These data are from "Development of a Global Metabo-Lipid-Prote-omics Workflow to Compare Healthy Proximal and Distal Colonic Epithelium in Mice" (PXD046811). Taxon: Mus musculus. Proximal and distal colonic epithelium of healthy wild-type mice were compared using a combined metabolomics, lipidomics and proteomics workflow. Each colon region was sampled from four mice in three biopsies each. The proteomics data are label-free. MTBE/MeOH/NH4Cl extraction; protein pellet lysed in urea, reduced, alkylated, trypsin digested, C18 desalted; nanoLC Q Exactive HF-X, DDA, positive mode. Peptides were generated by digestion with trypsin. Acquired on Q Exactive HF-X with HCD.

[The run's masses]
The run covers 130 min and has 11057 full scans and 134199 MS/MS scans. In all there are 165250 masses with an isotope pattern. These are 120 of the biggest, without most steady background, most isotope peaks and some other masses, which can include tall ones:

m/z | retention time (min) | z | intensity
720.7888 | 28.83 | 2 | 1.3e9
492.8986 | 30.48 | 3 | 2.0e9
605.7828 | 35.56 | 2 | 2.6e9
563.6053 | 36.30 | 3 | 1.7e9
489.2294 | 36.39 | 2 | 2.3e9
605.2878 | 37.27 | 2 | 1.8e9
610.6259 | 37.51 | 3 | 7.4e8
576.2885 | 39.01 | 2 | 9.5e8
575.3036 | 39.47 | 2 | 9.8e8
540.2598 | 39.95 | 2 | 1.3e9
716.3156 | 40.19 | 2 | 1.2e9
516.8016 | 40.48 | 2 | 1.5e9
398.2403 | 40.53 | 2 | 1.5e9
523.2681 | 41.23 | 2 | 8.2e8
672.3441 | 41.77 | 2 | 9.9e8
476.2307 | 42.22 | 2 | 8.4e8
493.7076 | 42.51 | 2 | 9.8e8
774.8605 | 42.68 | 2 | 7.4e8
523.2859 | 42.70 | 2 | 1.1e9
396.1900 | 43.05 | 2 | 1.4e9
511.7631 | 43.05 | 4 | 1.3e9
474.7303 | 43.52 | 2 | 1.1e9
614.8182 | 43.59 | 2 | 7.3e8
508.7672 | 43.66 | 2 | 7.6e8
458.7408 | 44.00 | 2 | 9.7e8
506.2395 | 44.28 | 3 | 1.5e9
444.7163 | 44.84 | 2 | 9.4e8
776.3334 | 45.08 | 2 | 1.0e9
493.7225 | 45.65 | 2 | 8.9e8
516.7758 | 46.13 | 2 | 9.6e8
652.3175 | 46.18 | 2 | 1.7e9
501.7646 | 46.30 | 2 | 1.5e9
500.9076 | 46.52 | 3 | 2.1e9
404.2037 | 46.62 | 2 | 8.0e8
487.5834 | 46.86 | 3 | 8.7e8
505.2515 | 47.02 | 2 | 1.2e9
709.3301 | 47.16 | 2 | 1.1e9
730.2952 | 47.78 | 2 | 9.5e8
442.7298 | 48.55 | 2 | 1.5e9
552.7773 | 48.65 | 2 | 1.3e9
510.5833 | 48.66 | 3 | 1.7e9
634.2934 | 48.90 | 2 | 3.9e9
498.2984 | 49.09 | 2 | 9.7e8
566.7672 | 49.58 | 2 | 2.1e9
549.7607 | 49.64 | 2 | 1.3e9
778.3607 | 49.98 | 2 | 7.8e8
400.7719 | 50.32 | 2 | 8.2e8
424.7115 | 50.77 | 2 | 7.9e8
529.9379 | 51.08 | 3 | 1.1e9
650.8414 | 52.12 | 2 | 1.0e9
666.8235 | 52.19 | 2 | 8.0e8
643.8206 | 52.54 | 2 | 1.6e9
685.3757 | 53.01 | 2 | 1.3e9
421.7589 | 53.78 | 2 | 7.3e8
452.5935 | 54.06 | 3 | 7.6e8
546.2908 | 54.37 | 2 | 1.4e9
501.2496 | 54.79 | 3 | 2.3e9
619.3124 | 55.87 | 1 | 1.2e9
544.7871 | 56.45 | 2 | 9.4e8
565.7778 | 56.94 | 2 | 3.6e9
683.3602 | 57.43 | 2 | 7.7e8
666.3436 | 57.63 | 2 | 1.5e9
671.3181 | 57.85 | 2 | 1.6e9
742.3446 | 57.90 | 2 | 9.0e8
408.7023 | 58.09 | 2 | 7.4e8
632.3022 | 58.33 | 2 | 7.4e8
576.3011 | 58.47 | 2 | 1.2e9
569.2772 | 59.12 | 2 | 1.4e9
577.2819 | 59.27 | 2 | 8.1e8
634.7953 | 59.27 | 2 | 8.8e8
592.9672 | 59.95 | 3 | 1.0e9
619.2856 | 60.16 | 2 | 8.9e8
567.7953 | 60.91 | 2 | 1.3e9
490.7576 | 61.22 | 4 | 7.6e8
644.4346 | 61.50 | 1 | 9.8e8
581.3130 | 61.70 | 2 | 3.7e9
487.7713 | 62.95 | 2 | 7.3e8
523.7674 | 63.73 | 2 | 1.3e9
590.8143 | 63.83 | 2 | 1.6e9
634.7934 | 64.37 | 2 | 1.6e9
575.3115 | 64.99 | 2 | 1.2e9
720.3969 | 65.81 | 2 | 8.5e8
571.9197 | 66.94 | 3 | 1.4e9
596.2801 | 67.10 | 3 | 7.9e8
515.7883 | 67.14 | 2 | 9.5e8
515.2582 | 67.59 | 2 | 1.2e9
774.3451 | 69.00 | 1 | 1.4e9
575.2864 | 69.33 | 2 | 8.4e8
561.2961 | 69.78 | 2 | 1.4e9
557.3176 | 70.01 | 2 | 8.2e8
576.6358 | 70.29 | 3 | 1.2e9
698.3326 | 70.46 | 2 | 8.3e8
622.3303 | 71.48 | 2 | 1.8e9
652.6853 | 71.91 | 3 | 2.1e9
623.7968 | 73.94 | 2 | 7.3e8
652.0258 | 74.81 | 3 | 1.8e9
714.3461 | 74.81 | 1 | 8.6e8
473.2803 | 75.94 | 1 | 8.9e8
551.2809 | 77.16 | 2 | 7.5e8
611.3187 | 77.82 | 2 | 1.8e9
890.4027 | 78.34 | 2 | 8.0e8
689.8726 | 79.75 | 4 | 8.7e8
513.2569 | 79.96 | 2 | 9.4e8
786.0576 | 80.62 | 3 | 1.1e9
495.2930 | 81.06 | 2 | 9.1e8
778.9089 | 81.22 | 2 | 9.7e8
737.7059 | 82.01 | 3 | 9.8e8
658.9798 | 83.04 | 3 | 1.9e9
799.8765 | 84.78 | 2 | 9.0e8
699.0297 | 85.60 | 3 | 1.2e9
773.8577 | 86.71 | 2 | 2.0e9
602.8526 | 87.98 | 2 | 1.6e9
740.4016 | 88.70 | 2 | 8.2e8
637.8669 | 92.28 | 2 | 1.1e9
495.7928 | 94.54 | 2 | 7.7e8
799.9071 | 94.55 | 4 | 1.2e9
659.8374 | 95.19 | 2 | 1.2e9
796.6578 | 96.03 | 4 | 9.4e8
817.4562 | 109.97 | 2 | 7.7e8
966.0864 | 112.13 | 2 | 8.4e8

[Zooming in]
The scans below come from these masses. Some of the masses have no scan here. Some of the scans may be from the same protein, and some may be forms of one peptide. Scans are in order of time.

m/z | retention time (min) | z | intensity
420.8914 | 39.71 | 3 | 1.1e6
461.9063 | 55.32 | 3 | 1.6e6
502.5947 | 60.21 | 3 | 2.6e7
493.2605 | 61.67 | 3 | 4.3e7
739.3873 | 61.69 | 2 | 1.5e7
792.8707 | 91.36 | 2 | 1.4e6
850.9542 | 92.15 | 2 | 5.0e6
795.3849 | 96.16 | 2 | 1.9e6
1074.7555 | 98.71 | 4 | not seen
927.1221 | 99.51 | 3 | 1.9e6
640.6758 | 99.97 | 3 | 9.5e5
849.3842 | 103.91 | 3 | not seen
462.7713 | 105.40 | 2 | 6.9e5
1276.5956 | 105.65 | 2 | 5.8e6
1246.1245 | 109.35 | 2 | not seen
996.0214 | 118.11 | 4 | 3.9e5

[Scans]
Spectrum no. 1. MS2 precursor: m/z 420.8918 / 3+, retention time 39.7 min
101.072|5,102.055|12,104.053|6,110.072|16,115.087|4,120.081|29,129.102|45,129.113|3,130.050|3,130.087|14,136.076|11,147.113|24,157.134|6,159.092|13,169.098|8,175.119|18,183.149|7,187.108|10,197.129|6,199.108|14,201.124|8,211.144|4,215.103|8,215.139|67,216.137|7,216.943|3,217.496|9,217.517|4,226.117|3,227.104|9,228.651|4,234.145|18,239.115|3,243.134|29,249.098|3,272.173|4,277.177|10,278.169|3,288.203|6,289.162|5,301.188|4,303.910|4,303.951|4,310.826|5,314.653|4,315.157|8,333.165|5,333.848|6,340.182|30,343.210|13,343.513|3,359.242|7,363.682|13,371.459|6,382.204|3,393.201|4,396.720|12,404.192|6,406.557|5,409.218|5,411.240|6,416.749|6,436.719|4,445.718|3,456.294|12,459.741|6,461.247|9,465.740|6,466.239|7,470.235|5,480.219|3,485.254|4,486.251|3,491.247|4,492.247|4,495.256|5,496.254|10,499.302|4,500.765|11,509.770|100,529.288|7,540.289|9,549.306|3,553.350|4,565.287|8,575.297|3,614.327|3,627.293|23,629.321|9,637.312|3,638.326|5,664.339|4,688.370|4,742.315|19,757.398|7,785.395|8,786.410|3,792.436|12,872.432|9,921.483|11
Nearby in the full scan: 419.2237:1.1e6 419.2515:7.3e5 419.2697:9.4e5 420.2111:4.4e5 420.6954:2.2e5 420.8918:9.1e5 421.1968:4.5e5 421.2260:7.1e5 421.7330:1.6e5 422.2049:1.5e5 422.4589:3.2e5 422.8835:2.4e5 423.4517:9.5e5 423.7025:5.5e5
Fragment annotation:
mz,ion
147.113,y1
234.145,y2
549.306,y5
792.436,y7
396.720,y7++
921.483,y8
461.247,y8++
509.770,y9++
243.134,b2
340.182,b3
129.102,y1-H2O
130.087,y1-NH3
216.137,y2-H2O
688.370,y6-NH3
500.765,y9-H2O++
565.287,y10-H2O++
215.139,a2
470.235,internal PESR
638.326,internal PESRPA
102.055,E immonium
120.081,F immonium
129.113,R immonium
Peptide call: LEPESRPAFSK, 0.99
Source protein: LIM domain kinase 2 (Limk2, O54785)

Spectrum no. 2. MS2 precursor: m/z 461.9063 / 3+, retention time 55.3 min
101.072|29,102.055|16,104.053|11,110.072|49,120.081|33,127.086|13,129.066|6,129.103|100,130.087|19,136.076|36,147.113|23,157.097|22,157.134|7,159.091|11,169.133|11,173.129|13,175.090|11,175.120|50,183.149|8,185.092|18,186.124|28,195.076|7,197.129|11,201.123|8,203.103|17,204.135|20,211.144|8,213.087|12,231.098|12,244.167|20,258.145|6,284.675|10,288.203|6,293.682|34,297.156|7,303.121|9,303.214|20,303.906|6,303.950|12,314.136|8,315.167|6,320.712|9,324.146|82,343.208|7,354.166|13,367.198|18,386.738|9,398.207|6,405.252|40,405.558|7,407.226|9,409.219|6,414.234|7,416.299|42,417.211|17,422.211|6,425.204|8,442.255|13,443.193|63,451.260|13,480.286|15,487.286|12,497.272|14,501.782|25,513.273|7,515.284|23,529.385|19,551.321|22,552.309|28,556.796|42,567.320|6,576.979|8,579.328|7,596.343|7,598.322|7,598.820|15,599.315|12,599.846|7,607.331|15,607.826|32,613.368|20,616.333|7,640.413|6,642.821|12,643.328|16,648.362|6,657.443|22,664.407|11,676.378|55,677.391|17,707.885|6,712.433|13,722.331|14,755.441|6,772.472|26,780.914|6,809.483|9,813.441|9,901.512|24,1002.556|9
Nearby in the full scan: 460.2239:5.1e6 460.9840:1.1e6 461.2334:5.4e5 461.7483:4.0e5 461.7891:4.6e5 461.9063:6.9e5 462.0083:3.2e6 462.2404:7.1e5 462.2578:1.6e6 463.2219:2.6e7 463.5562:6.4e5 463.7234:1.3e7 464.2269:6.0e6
Fragment annotation:
mz,ion
175.120,y1
579.328,y5
676.378,y6
813.441,y7
407.226,y7++
556.796,y10++
642.821,y12++
157.097,b2
129.103,a2
258.145,internal GSL
314.136,internal DPT
110.072,H immonium
120.081,F immonium
643.328,y12++ isotope
Peptide call: VGDPTTHPGSLFR, 0.99
Source protein: Conserved oligomeric Golgi complex subunit 1 (Cog1, Q9Z160)
Likely also present: VGKETVQTTEDQILKR [z=4] - y2 303.214, b4 414.234, y3 416.299, b5 515.284, y4 529.385, y5 657.443, y6 772.472, y7 901.512, y8 1002.556

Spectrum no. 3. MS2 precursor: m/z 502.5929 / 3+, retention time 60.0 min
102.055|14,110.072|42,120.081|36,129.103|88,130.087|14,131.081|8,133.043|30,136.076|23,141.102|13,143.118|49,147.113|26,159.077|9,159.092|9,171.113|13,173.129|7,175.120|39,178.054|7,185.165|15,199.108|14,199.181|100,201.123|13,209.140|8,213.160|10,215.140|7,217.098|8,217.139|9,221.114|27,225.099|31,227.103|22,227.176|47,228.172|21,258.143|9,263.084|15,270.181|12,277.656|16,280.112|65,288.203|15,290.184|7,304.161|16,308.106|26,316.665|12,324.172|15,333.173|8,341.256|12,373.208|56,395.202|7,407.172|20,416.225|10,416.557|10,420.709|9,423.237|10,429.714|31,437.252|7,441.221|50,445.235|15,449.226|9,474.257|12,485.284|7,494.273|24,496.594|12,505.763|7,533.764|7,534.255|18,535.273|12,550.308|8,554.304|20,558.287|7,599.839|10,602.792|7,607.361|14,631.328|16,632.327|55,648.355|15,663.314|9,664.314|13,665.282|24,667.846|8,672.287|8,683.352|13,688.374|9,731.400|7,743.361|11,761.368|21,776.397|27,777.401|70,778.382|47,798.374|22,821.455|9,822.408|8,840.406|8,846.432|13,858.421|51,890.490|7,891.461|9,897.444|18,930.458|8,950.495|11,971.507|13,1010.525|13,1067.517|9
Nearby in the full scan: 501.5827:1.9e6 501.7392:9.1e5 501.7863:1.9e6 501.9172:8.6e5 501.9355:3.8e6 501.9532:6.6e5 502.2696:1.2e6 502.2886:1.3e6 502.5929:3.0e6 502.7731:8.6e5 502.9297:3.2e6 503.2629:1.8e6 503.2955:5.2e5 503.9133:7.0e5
Fragment annotation:
mz,ion
147.113,y1
373.208,y3
474.257,y4
632.327,y6
316.665,y6++
761.368,y7
858.421,y8
429.714,y8++
971.507,y9
550.308,y10++
599.839,y11++
308.106,b2
407.172,b3
535.273,b4
648.355,b5
129.103,y1-H2O
130.087,y1-NH3
258.143,y2-H2O
743.361,y7-H2O
840.406,y8-H2O
420.709,y8-H2O++
631.328,b5-NH3
133.043,a1
280.112,a2
496.594,p-H2O+++
341.256,internal VKL
102.055,E immonium
120.081,F immonium
Peptide call: C(+57.02)FVKLPEGTTPEK, 0.99
Source protein: Serotransferrin (Tf, Q921I1)
Likely also present: GISHVIVDEIHER [z=3] - b2 171.113, y1 175.120, y2 304.161, b4 395.202, y3 441.221, b5 494.273, y4 554.304, b6 607.361, y5 683.352, y6 798.374, b8 821.455, y7 897.444, b9 950.495, y8 1010.525

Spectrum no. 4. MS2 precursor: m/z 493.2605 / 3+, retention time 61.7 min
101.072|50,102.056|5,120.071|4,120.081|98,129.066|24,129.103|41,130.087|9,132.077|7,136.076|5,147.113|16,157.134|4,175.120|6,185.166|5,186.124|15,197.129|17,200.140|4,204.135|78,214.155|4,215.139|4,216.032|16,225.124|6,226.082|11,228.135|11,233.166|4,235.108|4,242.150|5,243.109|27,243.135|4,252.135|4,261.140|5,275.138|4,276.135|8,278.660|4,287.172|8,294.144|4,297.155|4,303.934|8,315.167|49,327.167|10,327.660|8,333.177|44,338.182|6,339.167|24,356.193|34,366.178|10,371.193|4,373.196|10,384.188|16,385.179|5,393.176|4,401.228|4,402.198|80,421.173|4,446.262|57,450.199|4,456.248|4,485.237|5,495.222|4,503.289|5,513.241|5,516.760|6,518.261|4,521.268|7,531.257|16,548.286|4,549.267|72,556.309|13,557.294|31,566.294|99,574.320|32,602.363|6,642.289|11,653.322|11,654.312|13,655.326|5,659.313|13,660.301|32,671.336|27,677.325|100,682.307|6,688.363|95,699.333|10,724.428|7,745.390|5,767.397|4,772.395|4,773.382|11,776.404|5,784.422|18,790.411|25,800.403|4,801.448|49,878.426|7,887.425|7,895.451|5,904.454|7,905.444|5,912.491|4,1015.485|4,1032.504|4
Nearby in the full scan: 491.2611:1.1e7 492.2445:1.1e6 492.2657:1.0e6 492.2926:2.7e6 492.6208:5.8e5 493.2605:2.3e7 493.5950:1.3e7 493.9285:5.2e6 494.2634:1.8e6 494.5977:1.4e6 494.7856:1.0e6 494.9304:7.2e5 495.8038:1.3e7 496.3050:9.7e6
Fragment annotation:
mz,ion
147.113,y1
204.135,y2
333.177,y3
446.262,y4
574.320,y5
688.363,y6
801.448,y7
401.228,y7++
186.124,b2
287.172,b3
402.198,b4
549.267,b5
275.138,b5++
677.325,b6
339.167,b6++
790.411,b7
904.454,b8
1032.504,b9
516.760,b9++
129.103,y1-H2O
130.087,y1-NH3
315.167,y3-H2O
556.309,y5-H2O
557.294,y5-NH3
278.660,y5-H2O++
671.336,y6-NH3
784.422,y7-NH3
456.248,y8-H2O++
384.188,b4-H2O
531.257,b5-H2O
659.313,b6-H2O
660.301,b6-NH3
772.395,b7-H2O
773.382,b7-NH3
887.425,b8-NH3
1015.485,b9-NH3
200.140,internal LN-CO
214.155,internal QL-CO
215.139,internal LE-CO
225.124,internal LE-H2O
228.135,internal LN
242.150,internal QL
243.109,internal NQ
243.135,internal LE
276.135,internal FQ
356.193,internal QLN
371.193,internal QLE
421.173,internal GTDF
485.237,internal NQLE
101.072,Q immonium
102.056,E immonium
120.081,F immonium
Peptide call: KGTDFQLNQLEGK, 0.99
Source protein: Serotransferrin (Tf, Q921I1)

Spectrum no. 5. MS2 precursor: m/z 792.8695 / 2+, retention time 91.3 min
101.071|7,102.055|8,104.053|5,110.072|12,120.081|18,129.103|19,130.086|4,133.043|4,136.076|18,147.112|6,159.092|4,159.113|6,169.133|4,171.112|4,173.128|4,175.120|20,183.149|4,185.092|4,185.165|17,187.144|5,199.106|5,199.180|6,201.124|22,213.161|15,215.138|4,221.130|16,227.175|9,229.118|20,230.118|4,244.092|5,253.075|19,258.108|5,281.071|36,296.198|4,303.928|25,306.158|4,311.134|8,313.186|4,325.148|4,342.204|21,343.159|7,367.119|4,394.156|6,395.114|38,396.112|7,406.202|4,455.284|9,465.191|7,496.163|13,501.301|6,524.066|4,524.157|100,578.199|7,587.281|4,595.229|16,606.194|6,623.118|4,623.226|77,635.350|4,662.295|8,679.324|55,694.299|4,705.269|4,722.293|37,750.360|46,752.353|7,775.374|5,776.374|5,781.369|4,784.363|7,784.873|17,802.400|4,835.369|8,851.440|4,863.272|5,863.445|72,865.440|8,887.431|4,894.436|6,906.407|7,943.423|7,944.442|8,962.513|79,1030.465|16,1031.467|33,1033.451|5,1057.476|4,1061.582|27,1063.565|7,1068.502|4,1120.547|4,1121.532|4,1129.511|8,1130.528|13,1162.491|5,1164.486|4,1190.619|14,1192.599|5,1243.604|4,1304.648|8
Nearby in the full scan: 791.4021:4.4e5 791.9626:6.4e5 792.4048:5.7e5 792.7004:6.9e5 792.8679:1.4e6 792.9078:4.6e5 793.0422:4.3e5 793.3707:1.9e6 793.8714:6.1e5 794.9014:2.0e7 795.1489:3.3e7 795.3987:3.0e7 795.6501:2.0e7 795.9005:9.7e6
Fragment annotation:
mz,ion
175.120,y1
679.324,y5
750.360,y6
863.445,y7
962.513,y8
1061.582,y9
1190.619,y10
281.071,b2
395.114,b3
524.157,b4
623.226,b5
722.293,b6
835.369,b7
906.407,b8
662.295,y5-NH3
606.194,b5-NH3
705.269,b6-NH3
253.075,a2
367.119,a3
496.163,a4
595.229,a5
694.299,a6
784.363,p-NH3++
185.165,internal VL-CO
201.124,internal EV-CO
213.161,internal VL
229.118,internal EV
244.092,internal NE
325.148,internal NEV-H2O
343.159,internal NEV
102.055,E immonium
104.053,M immonium
110.072,H immonium
120.081,F immonium
Peptide call: C(+39.99)HNEVVLAPMFER, 0.75 / none of these, 0.25
Source protein: LIM domain kinase 2 (Limk2, O54785), if the peptide is right

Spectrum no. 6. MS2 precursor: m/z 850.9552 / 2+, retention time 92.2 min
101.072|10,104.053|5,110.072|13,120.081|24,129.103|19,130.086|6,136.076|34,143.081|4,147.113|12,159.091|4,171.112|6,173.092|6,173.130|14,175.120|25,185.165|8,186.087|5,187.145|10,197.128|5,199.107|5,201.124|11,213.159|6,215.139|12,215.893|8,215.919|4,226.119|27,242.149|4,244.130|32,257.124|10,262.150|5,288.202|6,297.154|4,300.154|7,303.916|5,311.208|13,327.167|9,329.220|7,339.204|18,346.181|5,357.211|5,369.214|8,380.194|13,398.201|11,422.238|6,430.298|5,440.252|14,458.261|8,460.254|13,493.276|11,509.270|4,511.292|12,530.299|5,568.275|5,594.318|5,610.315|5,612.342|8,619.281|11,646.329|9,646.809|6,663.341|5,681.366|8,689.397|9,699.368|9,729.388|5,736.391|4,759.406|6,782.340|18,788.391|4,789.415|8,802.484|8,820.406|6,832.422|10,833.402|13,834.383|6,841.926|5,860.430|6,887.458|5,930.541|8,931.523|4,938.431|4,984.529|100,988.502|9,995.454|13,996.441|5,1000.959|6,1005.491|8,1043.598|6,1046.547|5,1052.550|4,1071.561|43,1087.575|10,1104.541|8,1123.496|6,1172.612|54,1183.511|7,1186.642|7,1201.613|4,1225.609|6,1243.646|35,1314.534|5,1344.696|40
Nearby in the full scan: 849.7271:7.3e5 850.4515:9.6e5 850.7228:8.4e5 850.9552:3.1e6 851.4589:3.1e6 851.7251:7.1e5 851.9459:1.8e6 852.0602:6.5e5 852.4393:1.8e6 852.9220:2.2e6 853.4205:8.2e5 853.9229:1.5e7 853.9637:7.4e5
Fragment annotation:
mz,ion
175.120,y1
460.254,y4
646.329,y5
759.406,y6
984.529,y9
1071.561,y10
1172.612,y11
1243.646,y12
1344.696,y13
729.388,y14++
143.081,b2
244.130,b3
357.211,b4
458.261,b5
226.119,b3-H2O
339.204,b4-H2O
440.252,b5-H2O
511.292,b6-H2O
612.342,b7-H2O
699.368,b8-H2O
329.220,a4
171.112,internal GL
173.092,internal AT
187.145,internal TI-CO
197.128,internal TI-H2O
215.139,internal TI
242.149,internal GAL
159.091,W immonium
Peptide call: AATITATSPGALWGLDR, 0.99
Source protein: cAMP-dependent protein kinase type II-beta regulatory subunit (Prkar2b, P31324)

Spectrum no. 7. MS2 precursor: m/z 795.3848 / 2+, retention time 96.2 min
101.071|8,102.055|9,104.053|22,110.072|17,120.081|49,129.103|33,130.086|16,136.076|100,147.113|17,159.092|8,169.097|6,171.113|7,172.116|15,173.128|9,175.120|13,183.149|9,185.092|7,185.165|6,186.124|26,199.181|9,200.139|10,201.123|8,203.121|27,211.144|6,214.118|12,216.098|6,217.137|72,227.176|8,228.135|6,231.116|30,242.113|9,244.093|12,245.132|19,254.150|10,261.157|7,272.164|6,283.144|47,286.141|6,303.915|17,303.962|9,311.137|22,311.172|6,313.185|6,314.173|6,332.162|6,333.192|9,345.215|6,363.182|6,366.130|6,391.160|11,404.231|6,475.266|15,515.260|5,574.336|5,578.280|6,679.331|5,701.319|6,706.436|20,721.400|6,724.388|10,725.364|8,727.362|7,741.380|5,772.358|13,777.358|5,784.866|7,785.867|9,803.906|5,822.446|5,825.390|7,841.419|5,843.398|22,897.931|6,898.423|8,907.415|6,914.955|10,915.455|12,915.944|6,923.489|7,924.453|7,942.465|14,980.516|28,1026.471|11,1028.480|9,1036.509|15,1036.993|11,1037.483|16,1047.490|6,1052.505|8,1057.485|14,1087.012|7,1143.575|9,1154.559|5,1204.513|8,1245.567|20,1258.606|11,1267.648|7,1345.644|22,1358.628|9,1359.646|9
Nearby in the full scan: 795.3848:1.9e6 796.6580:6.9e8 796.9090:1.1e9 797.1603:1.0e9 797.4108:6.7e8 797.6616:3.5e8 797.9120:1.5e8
Fragment annotation:
mz,ion
147.113,y1
333.192,y2
404.231,y3
475.266,y4
574.336,y5
721.400,y6
822.446,y7
923.489,y8
980.516,y9
1143.575,y10
1258.606,y11
1345.644,y12
245.132,b2
332.162,b3
129.103,y1-H2O
130.086,y1-NH3
217.137,a2
366.130,internal SDY
104.053,M immonium
120.081,F immonium
136.076,Y immonium
159.092,W immonium
Peptide call: MLSDYGTTFVAAWK, 0.99
Source protein: Late secretory pathway protein AVL9 homolog (Avl9, Q80U56)

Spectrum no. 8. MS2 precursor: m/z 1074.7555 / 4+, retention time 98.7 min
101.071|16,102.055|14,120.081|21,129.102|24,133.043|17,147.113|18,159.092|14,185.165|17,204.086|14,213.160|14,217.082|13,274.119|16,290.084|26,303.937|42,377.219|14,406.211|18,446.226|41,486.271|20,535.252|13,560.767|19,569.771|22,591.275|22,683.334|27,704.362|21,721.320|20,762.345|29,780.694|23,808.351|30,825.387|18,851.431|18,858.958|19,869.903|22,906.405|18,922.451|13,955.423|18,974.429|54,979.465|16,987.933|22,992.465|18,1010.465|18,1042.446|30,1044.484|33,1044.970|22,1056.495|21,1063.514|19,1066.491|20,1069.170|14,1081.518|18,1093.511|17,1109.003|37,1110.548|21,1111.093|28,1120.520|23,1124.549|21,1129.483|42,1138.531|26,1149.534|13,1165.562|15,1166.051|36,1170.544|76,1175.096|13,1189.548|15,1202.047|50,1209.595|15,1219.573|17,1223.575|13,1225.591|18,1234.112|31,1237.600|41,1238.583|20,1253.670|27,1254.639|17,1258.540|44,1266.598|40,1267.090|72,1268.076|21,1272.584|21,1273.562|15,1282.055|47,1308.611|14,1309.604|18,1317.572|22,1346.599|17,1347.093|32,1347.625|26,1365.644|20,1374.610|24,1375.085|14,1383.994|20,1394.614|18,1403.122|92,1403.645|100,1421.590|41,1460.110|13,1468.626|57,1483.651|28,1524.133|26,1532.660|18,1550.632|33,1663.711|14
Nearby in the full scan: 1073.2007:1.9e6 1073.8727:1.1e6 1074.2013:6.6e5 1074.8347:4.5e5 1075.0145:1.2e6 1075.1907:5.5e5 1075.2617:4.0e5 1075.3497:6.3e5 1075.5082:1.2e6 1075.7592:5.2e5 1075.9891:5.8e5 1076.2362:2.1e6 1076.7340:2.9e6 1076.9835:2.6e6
Fragment annotation:
mz,ion
591.275,y5
704.362,y6
851.431,y7
922.451,y8
1093.511,y10
1309.604,y12
1266.598,y23++
1346.599,y24++
1403.122,y25++
1532.660,y27++
377.219,b3
1063.514,b18++
1272.584,b22++
1374.610,b37+++
1394.614,y25-NH3++
102.055,E immonium
120.081,F immonium
133.043,C(cam) immonium
1267.090,y23++ isotope
1347.093,y24++ isotope
Peptide call: KTFPSLLVAC(+57.02)DVC(+57.02)LC(+57.02)PYTSHGHC(+57.02)GLLSENGAFLAEESR, 0.90
Source protein: Delta-aminolevulinic acid dehydratase (Alad, P10518)
Likely also present: IVSWLEYESSFSGEEMQK [z=2] - y1 147.113, b2 213.160, y3 406.211, b4 486.271, y4 535.252, y6 721.320, y7 808.351, y8 955.423, y9 1042.446, y10 1129.483, y12 1421.590, y13 1550.632, y14 1663.711

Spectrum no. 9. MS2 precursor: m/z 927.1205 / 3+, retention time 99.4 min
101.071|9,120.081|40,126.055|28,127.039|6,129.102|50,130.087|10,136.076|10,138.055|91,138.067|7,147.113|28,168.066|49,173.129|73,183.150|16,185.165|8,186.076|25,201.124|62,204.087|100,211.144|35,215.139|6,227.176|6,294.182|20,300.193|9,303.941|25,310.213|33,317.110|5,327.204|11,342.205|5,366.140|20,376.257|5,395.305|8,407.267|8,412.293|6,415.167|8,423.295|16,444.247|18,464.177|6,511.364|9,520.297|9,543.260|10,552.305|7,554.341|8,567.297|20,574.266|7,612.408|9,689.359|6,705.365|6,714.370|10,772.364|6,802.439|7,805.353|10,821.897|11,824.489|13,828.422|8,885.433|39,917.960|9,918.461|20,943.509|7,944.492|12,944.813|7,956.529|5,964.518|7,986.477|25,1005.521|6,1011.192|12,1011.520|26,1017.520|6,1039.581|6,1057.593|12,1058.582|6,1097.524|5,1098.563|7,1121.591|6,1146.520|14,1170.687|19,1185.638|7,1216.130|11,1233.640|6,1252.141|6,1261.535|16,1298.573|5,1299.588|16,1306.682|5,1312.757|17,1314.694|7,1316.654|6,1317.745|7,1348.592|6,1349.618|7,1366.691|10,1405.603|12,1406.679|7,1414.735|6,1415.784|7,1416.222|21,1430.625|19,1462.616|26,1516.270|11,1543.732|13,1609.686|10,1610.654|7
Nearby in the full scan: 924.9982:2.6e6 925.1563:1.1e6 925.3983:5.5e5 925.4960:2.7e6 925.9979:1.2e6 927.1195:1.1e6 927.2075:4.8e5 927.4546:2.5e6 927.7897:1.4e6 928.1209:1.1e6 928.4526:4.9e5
Fragment annotation:
mz,ion
147.113,y1
294.182,y2
407.267,y3
567.297,y4
714.370,y5
828.422,y6
885.433,y7
986.477,y8
1146.520,y9
1261.535,y10
1348.592,y11
1405.603,y12
1462.616,y13
1609.686,y14
805.353,y14++
511.364,b5
612.408,b6
956.529,b9
1057.593,b10
1170.687,b11
1317.745,b12
129.102,y1-H2O
130.087,y1-NH3
211.144,b2-NH3
1039.581,b10-H2O
520.297,b10-H2O++
1414.735,b14-NH3
317.110,internal GGSD
412.293,internal KAVL
101.071,Q immonium
120.081,F immonium
Peptide call: VKAVLTSQETLFGGSDC(+57.02)TGNFC(+57.02)LFK, 0.99
Source protein: Serotransferrin (Tf, Q921I1)

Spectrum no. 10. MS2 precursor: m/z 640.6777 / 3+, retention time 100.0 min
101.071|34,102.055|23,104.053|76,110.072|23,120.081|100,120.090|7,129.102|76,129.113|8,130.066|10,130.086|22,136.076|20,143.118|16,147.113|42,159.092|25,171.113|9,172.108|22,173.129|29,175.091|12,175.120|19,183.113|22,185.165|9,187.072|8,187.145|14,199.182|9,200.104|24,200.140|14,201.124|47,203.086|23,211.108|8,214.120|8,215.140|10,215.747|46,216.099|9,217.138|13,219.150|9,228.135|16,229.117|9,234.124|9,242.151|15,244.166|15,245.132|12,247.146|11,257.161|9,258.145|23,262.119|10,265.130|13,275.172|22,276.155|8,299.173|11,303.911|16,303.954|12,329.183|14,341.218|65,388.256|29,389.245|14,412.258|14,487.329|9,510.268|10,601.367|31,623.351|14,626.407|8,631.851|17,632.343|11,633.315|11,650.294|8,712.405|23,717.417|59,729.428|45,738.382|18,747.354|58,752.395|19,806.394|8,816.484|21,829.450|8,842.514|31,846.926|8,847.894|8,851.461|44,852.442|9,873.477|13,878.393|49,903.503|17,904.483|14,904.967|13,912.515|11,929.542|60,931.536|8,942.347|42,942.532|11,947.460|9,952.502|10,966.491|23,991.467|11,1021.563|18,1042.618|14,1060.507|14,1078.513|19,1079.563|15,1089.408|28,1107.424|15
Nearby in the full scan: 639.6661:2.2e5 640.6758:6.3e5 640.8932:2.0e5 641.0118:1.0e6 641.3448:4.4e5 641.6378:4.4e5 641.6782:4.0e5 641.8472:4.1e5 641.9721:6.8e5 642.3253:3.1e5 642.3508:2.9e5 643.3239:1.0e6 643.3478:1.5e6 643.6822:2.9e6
Fragment annotation:
mz,ion
147.113,y1
275.172,y2
388.256,y3
487.329,y4
244.166,y4++
601.367,y5
729.428,y6
842.514,y7
929.542,y8
1042.618,y9
747.354,b7
878.393,b8
1078.513,b10
129.102,y1-H2O
130.086,y1-NH3
257.161,y2-H2O
258.145,y2-NH3
712.405,y6-NH3
912.515,y8-NH3
1060.507,b10-H2O
329.183,internal SLQ
341.218,internal VIQ
101.071,Q immonium
102.055,E immonium
104.053,M immonium
Peptide call: MKGELGMMLSLQNVIQK, 0.99
Source protein: Armadillo repeat-containing protein 1 (Armc1, Q9D7A8)

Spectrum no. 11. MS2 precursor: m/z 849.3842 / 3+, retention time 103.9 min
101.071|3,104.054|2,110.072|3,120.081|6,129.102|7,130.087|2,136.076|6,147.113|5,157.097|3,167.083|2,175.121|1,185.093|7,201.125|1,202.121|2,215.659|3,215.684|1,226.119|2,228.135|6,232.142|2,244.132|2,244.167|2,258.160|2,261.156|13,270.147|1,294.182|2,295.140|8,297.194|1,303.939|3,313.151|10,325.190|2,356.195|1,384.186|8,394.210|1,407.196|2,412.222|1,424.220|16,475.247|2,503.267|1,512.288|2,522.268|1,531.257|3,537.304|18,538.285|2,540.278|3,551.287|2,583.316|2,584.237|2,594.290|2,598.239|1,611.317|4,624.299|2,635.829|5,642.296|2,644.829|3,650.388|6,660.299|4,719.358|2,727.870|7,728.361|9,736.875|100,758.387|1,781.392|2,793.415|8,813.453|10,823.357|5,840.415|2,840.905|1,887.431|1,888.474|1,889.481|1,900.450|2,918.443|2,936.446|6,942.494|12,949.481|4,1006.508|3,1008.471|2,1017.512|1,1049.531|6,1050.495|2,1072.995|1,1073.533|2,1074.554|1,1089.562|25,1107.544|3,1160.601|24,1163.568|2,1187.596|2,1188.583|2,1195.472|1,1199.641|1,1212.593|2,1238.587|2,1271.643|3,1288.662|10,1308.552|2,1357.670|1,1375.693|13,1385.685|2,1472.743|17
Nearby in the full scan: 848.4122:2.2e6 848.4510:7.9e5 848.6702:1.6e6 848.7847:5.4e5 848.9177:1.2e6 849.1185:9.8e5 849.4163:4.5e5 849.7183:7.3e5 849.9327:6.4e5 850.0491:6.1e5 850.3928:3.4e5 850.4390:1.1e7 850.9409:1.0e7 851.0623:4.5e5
Fragment annotation:
mz,ion
147.113,y1
294.182,y2
551.287,y5
781.392,y7
949.481,y9
475.247,y9++
1006.508,y10
1107.544,y11
1238.587,y12
1195.472,b10
598.239,b10++
1308.552,b11
129.102,y1-H2O
130.087,y1-NH3
104.054,M immonium
110.072,H immonium
120.081,F immonium
Peptide call: FGEFC(+57.02)HGC(+57.02)SLLMTGPAMVAGEFK, 0.90
Source protein: LIM domain kinase 2 (Limk2, O54785)

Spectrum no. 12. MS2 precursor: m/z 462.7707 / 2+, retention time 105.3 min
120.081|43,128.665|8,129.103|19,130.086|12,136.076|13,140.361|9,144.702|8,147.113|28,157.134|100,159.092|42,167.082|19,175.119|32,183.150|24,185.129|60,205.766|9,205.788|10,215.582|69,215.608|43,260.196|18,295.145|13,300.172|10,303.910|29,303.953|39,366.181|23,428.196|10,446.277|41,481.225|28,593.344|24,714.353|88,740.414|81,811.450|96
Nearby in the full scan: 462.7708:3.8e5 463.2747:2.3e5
Fragment annotation:
mz,ion
147.113,y1
260.196,y2
446.277,y3
593.344,y4
740.414,y5
811.450,y6
185.129,b2
129.103,y1-H2O
130.086,y1-NH3
157.134,a2
295.145,internal FF
300.172,internal WL
366.181,internal AFF
481.225,internal FFW
120.081,F immonium
159.092,W immonium
Peptide call: IAFFWLK, 0.99
Source protein: Guanylate-binding protein 9 (Gbp9, Q8BTS3)

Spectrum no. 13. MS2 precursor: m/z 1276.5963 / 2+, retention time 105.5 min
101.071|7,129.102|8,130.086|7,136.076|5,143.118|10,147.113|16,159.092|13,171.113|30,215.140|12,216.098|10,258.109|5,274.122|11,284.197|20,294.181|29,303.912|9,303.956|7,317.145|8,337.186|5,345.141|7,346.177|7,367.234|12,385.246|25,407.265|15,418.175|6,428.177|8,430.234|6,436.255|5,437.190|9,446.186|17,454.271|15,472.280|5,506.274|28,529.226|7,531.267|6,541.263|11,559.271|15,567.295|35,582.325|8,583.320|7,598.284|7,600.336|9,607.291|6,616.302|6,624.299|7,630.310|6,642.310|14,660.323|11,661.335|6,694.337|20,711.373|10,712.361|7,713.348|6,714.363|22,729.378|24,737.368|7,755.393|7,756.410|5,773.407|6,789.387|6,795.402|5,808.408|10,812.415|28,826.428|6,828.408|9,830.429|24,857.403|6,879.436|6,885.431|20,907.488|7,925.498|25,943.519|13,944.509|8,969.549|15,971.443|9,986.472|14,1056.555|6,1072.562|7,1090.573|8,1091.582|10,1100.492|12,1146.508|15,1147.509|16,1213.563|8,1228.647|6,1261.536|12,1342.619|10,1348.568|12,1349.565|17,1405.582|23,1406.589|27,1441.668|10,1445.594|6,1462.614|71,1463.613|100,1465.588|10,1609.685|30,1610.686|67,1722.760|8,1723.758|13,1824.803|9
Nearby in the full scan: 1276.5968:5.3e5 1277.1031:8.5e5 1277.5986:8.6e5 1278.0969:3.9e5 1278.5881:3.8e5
Relative to scan 9, this peptide measures about 227.16 Da lighter. Shared peaks include that scan's y7, y8, y9, y10, y11, y12, y13 and y14. Shifted by that mass: scan 9's b5 to 284.197 (b3 here), b6 to 385.246 (b4 here), b9 to 729.378 (b7 here), b10 to 830.429 (b8 here), b11 to 943.519 (b9 here).
Fragment annotation:
mz,ion
147.113,y1
294.181,y2
407.265,y3
567.295,y4
714.363,y5
828.408,y6
885.431,y7
986.472,y8
1146.508,y9
1261.536,y10
1348.568,y11
1405.582,y12
1462.614,y13
1609.685,y14
1722.760,y15
171.113,b2
284.197,b3
385.246,b4
472.280,b5
600.336,b6
729.378,b7
830.429,b8
943.519,b9
1090.573,b10
129.102,y1-H2O
130.086,y1-NH3
1445.594,y13-NH3
367.234,b4-H2O
454.271,b5-H2O
582.325,b6-H2O
711.373,b7-H2O
712.361,b7-NH3
812.415,b8-H2O
925.498,b9-H2O
1072.562,b10-H2O
143.118,a2
215.140,internal LT
216.098,internal SQ
258.109,internal QE
274.122,internal C(+57.02)L
317.145,internal TSQ
345.141,internal SQE
430.234,internal LTSQ
446.186,internal TSQE
101.071,Q immonium
1091.582,b10 isotope
1147.509,y9 isotope
1349.565,y11 isotope
1406.589,y12 isotope
1463.613,y13 isotope
1723.758,y15 isotope
Peptide call: AVLTSQETLFGGSDC(+57.02)TGNFC(+57.02)LFK, 0.99
Source protein: Serotransferrin (Tf, Q921I1)

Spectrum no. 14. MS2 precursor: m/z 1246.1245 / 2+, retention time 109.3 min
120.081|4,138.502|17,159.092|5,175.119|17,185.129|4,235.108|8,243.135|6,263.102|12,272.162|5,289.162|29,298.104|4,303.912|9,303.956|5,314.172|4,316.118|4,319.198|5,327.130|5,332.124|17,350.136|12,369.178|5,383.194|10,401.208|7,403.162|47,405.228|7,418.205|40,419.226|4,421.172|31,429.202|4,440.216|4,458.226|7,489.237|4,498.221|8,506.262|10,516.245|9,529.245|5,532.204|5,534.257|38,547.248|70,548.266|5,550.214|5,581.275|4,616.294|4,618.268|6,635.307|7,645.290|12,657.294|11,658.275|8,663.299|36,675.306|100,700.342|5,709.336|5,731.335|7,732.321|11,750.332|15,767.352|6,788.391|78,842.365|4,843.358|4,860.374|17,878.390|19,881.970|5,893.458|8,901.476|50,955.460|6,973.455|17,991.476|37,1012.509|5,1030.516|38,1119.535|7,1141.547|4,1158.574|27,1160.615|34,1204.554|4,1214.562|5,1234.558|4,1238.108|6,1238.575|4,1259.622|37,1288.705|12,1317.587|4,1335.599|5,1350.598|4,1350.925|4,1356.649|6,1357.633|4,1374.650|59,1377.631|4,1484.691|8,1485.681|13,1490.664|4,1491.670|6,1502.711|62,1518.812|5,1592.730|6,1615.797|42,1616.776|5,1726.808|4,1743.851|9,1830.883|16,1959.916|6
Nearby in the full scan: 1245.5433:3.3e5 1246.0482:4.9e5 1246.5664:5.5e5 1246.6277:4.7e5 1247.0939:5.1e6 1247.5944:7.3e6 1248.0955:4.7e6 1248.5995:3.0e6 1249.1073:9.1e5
Fragment annotation:
mz,ion
175.119,y1
289.162,y2
418.205,y3
547.248,y4
1374.650,y12
973.455,y17++
185.129,b2
893.458,b16-NH3++
120.081,F immonium
Peptide call: LALTFPSQMKGQRNTEAAEENR, 0.75 / none of these, 0.25

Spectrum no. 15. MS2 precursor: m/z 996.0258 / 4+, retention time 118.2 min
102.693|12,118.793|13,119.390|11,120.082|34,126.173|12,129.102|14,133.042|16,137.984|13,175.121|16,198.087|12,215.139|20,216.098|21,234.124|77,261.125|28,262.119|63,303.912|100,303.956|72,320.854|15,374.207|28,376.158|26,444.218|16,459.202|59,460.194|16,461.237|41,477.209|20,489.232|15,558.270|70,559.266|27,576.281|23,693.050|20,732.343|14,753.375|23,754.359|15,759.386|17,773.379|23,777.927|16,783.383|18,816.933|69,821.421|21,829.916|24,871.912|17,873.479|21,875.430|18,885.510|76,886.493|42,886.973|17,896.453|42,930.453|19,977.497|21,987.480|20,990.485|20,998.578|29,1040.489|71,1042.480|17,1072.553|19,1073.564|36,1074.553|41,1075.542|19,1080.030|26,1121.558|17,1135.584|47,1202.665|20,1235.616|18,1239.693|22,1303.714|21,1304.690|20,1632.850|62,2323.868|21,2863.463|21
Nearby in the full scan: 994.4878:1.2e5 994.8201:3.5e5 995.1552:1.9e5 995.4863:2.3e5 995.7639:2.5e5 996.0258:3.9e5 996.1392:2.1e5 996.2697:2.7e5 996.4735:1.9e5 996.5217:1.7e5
Fragment annotation:
mz,ion
885.510,y8
998.578,y9
1202.665,y11
1303.714,y12
1632.850,y15
816.933,y15++
873.479,y16++
262.119,b2
376.158,b3
477.209,b4
576.281,b5
129.102,y1-H2O
459.202,b4-H2O
558.270,b5-H2O
930.453,b16-H2O++
234.124,a2
374.207,internal PYI
461.237,internal TVPY
120.082,F immonium
133.042,C(cam) immonium
Peptide call: NFNTVPYIVGINKQEC(+57.02)GWLLPTMTGFLPADVKLDK as its M+2 isotope, 0.85 / none of these, 0.15
Source protein: Carboxylesterase 1F (Ces1f, Q91WU0)

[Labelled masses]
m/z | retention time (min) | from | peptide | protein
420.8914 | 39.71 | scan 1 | LEPESRPAFSK | Limk2
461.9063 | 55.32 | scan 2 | VGDPTTHPGSLFR | Cog1
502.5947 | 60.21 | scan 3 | C(+57.02)FVKLPEGTTPEK | Tf
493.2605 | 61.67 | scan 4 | KGTDFQLNQLEGK | Tf
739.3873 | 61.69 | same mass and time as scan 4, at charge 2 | KGTDFQLNQLEGK | Tf
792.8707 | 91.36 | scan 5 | C(+39.99)HNEVVLAPMFER (uncertain) | Limk2, if the peptide is right
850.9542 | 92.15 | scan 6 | AATITATSPGALWGLDR | Prkar2b
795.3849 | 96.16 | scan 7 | MLSDYGTTFVAAWK | Avl9
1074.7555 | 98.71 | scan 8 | KTFPSLLVAC(+57.02)DVC(+57.02)LC(+57.02)PYTSHGHC(+57.02)GLLSENGAFLAEESR | Alad
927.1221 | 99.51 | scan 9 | VKAVLTSQETLFGGSDC(+57.02)TGNFC(+57.02)LFK | Tf
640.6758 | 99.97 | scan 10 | MKGELGMMLSLQNVIQK | Armc1
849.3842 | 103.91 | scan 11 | FGEFC(+57.02)HGC(+57.02)SLLMTGPAMVAGEFK | Limk2
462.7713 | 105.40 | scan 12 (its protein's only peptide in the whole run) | IAFFWLK | Gbp9 (rests on one peptide)
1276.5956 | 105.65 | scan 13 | AVLTSQETLFGGSDC(+57.02)TGNFC(+57.02)LFK | Tf
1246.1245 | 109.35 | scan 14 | LALTFPSQMKGQRNTEAAEENR (uncertain) | -
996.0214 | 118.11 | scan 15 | NFNTVPYIVGINKQEC(+57.02)GWLLPTMTGFLPADVKLDK as its M+2 isotope | Ces1f

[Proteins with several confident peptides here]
- Scans 1 and 11: 2 peptides of LIM domain kinase 2 (Limk2, O54785). These scans cover residues 68-90 and 586-596 of its 638 residues. Scan 5 may belong here too.
- Scans 3, 4, 9 and 13: 4 peptides of Serotransferrin (Tf, Q921I1). These scans cover residues 122-134, 617-641 and 655-667 of its 697 residues.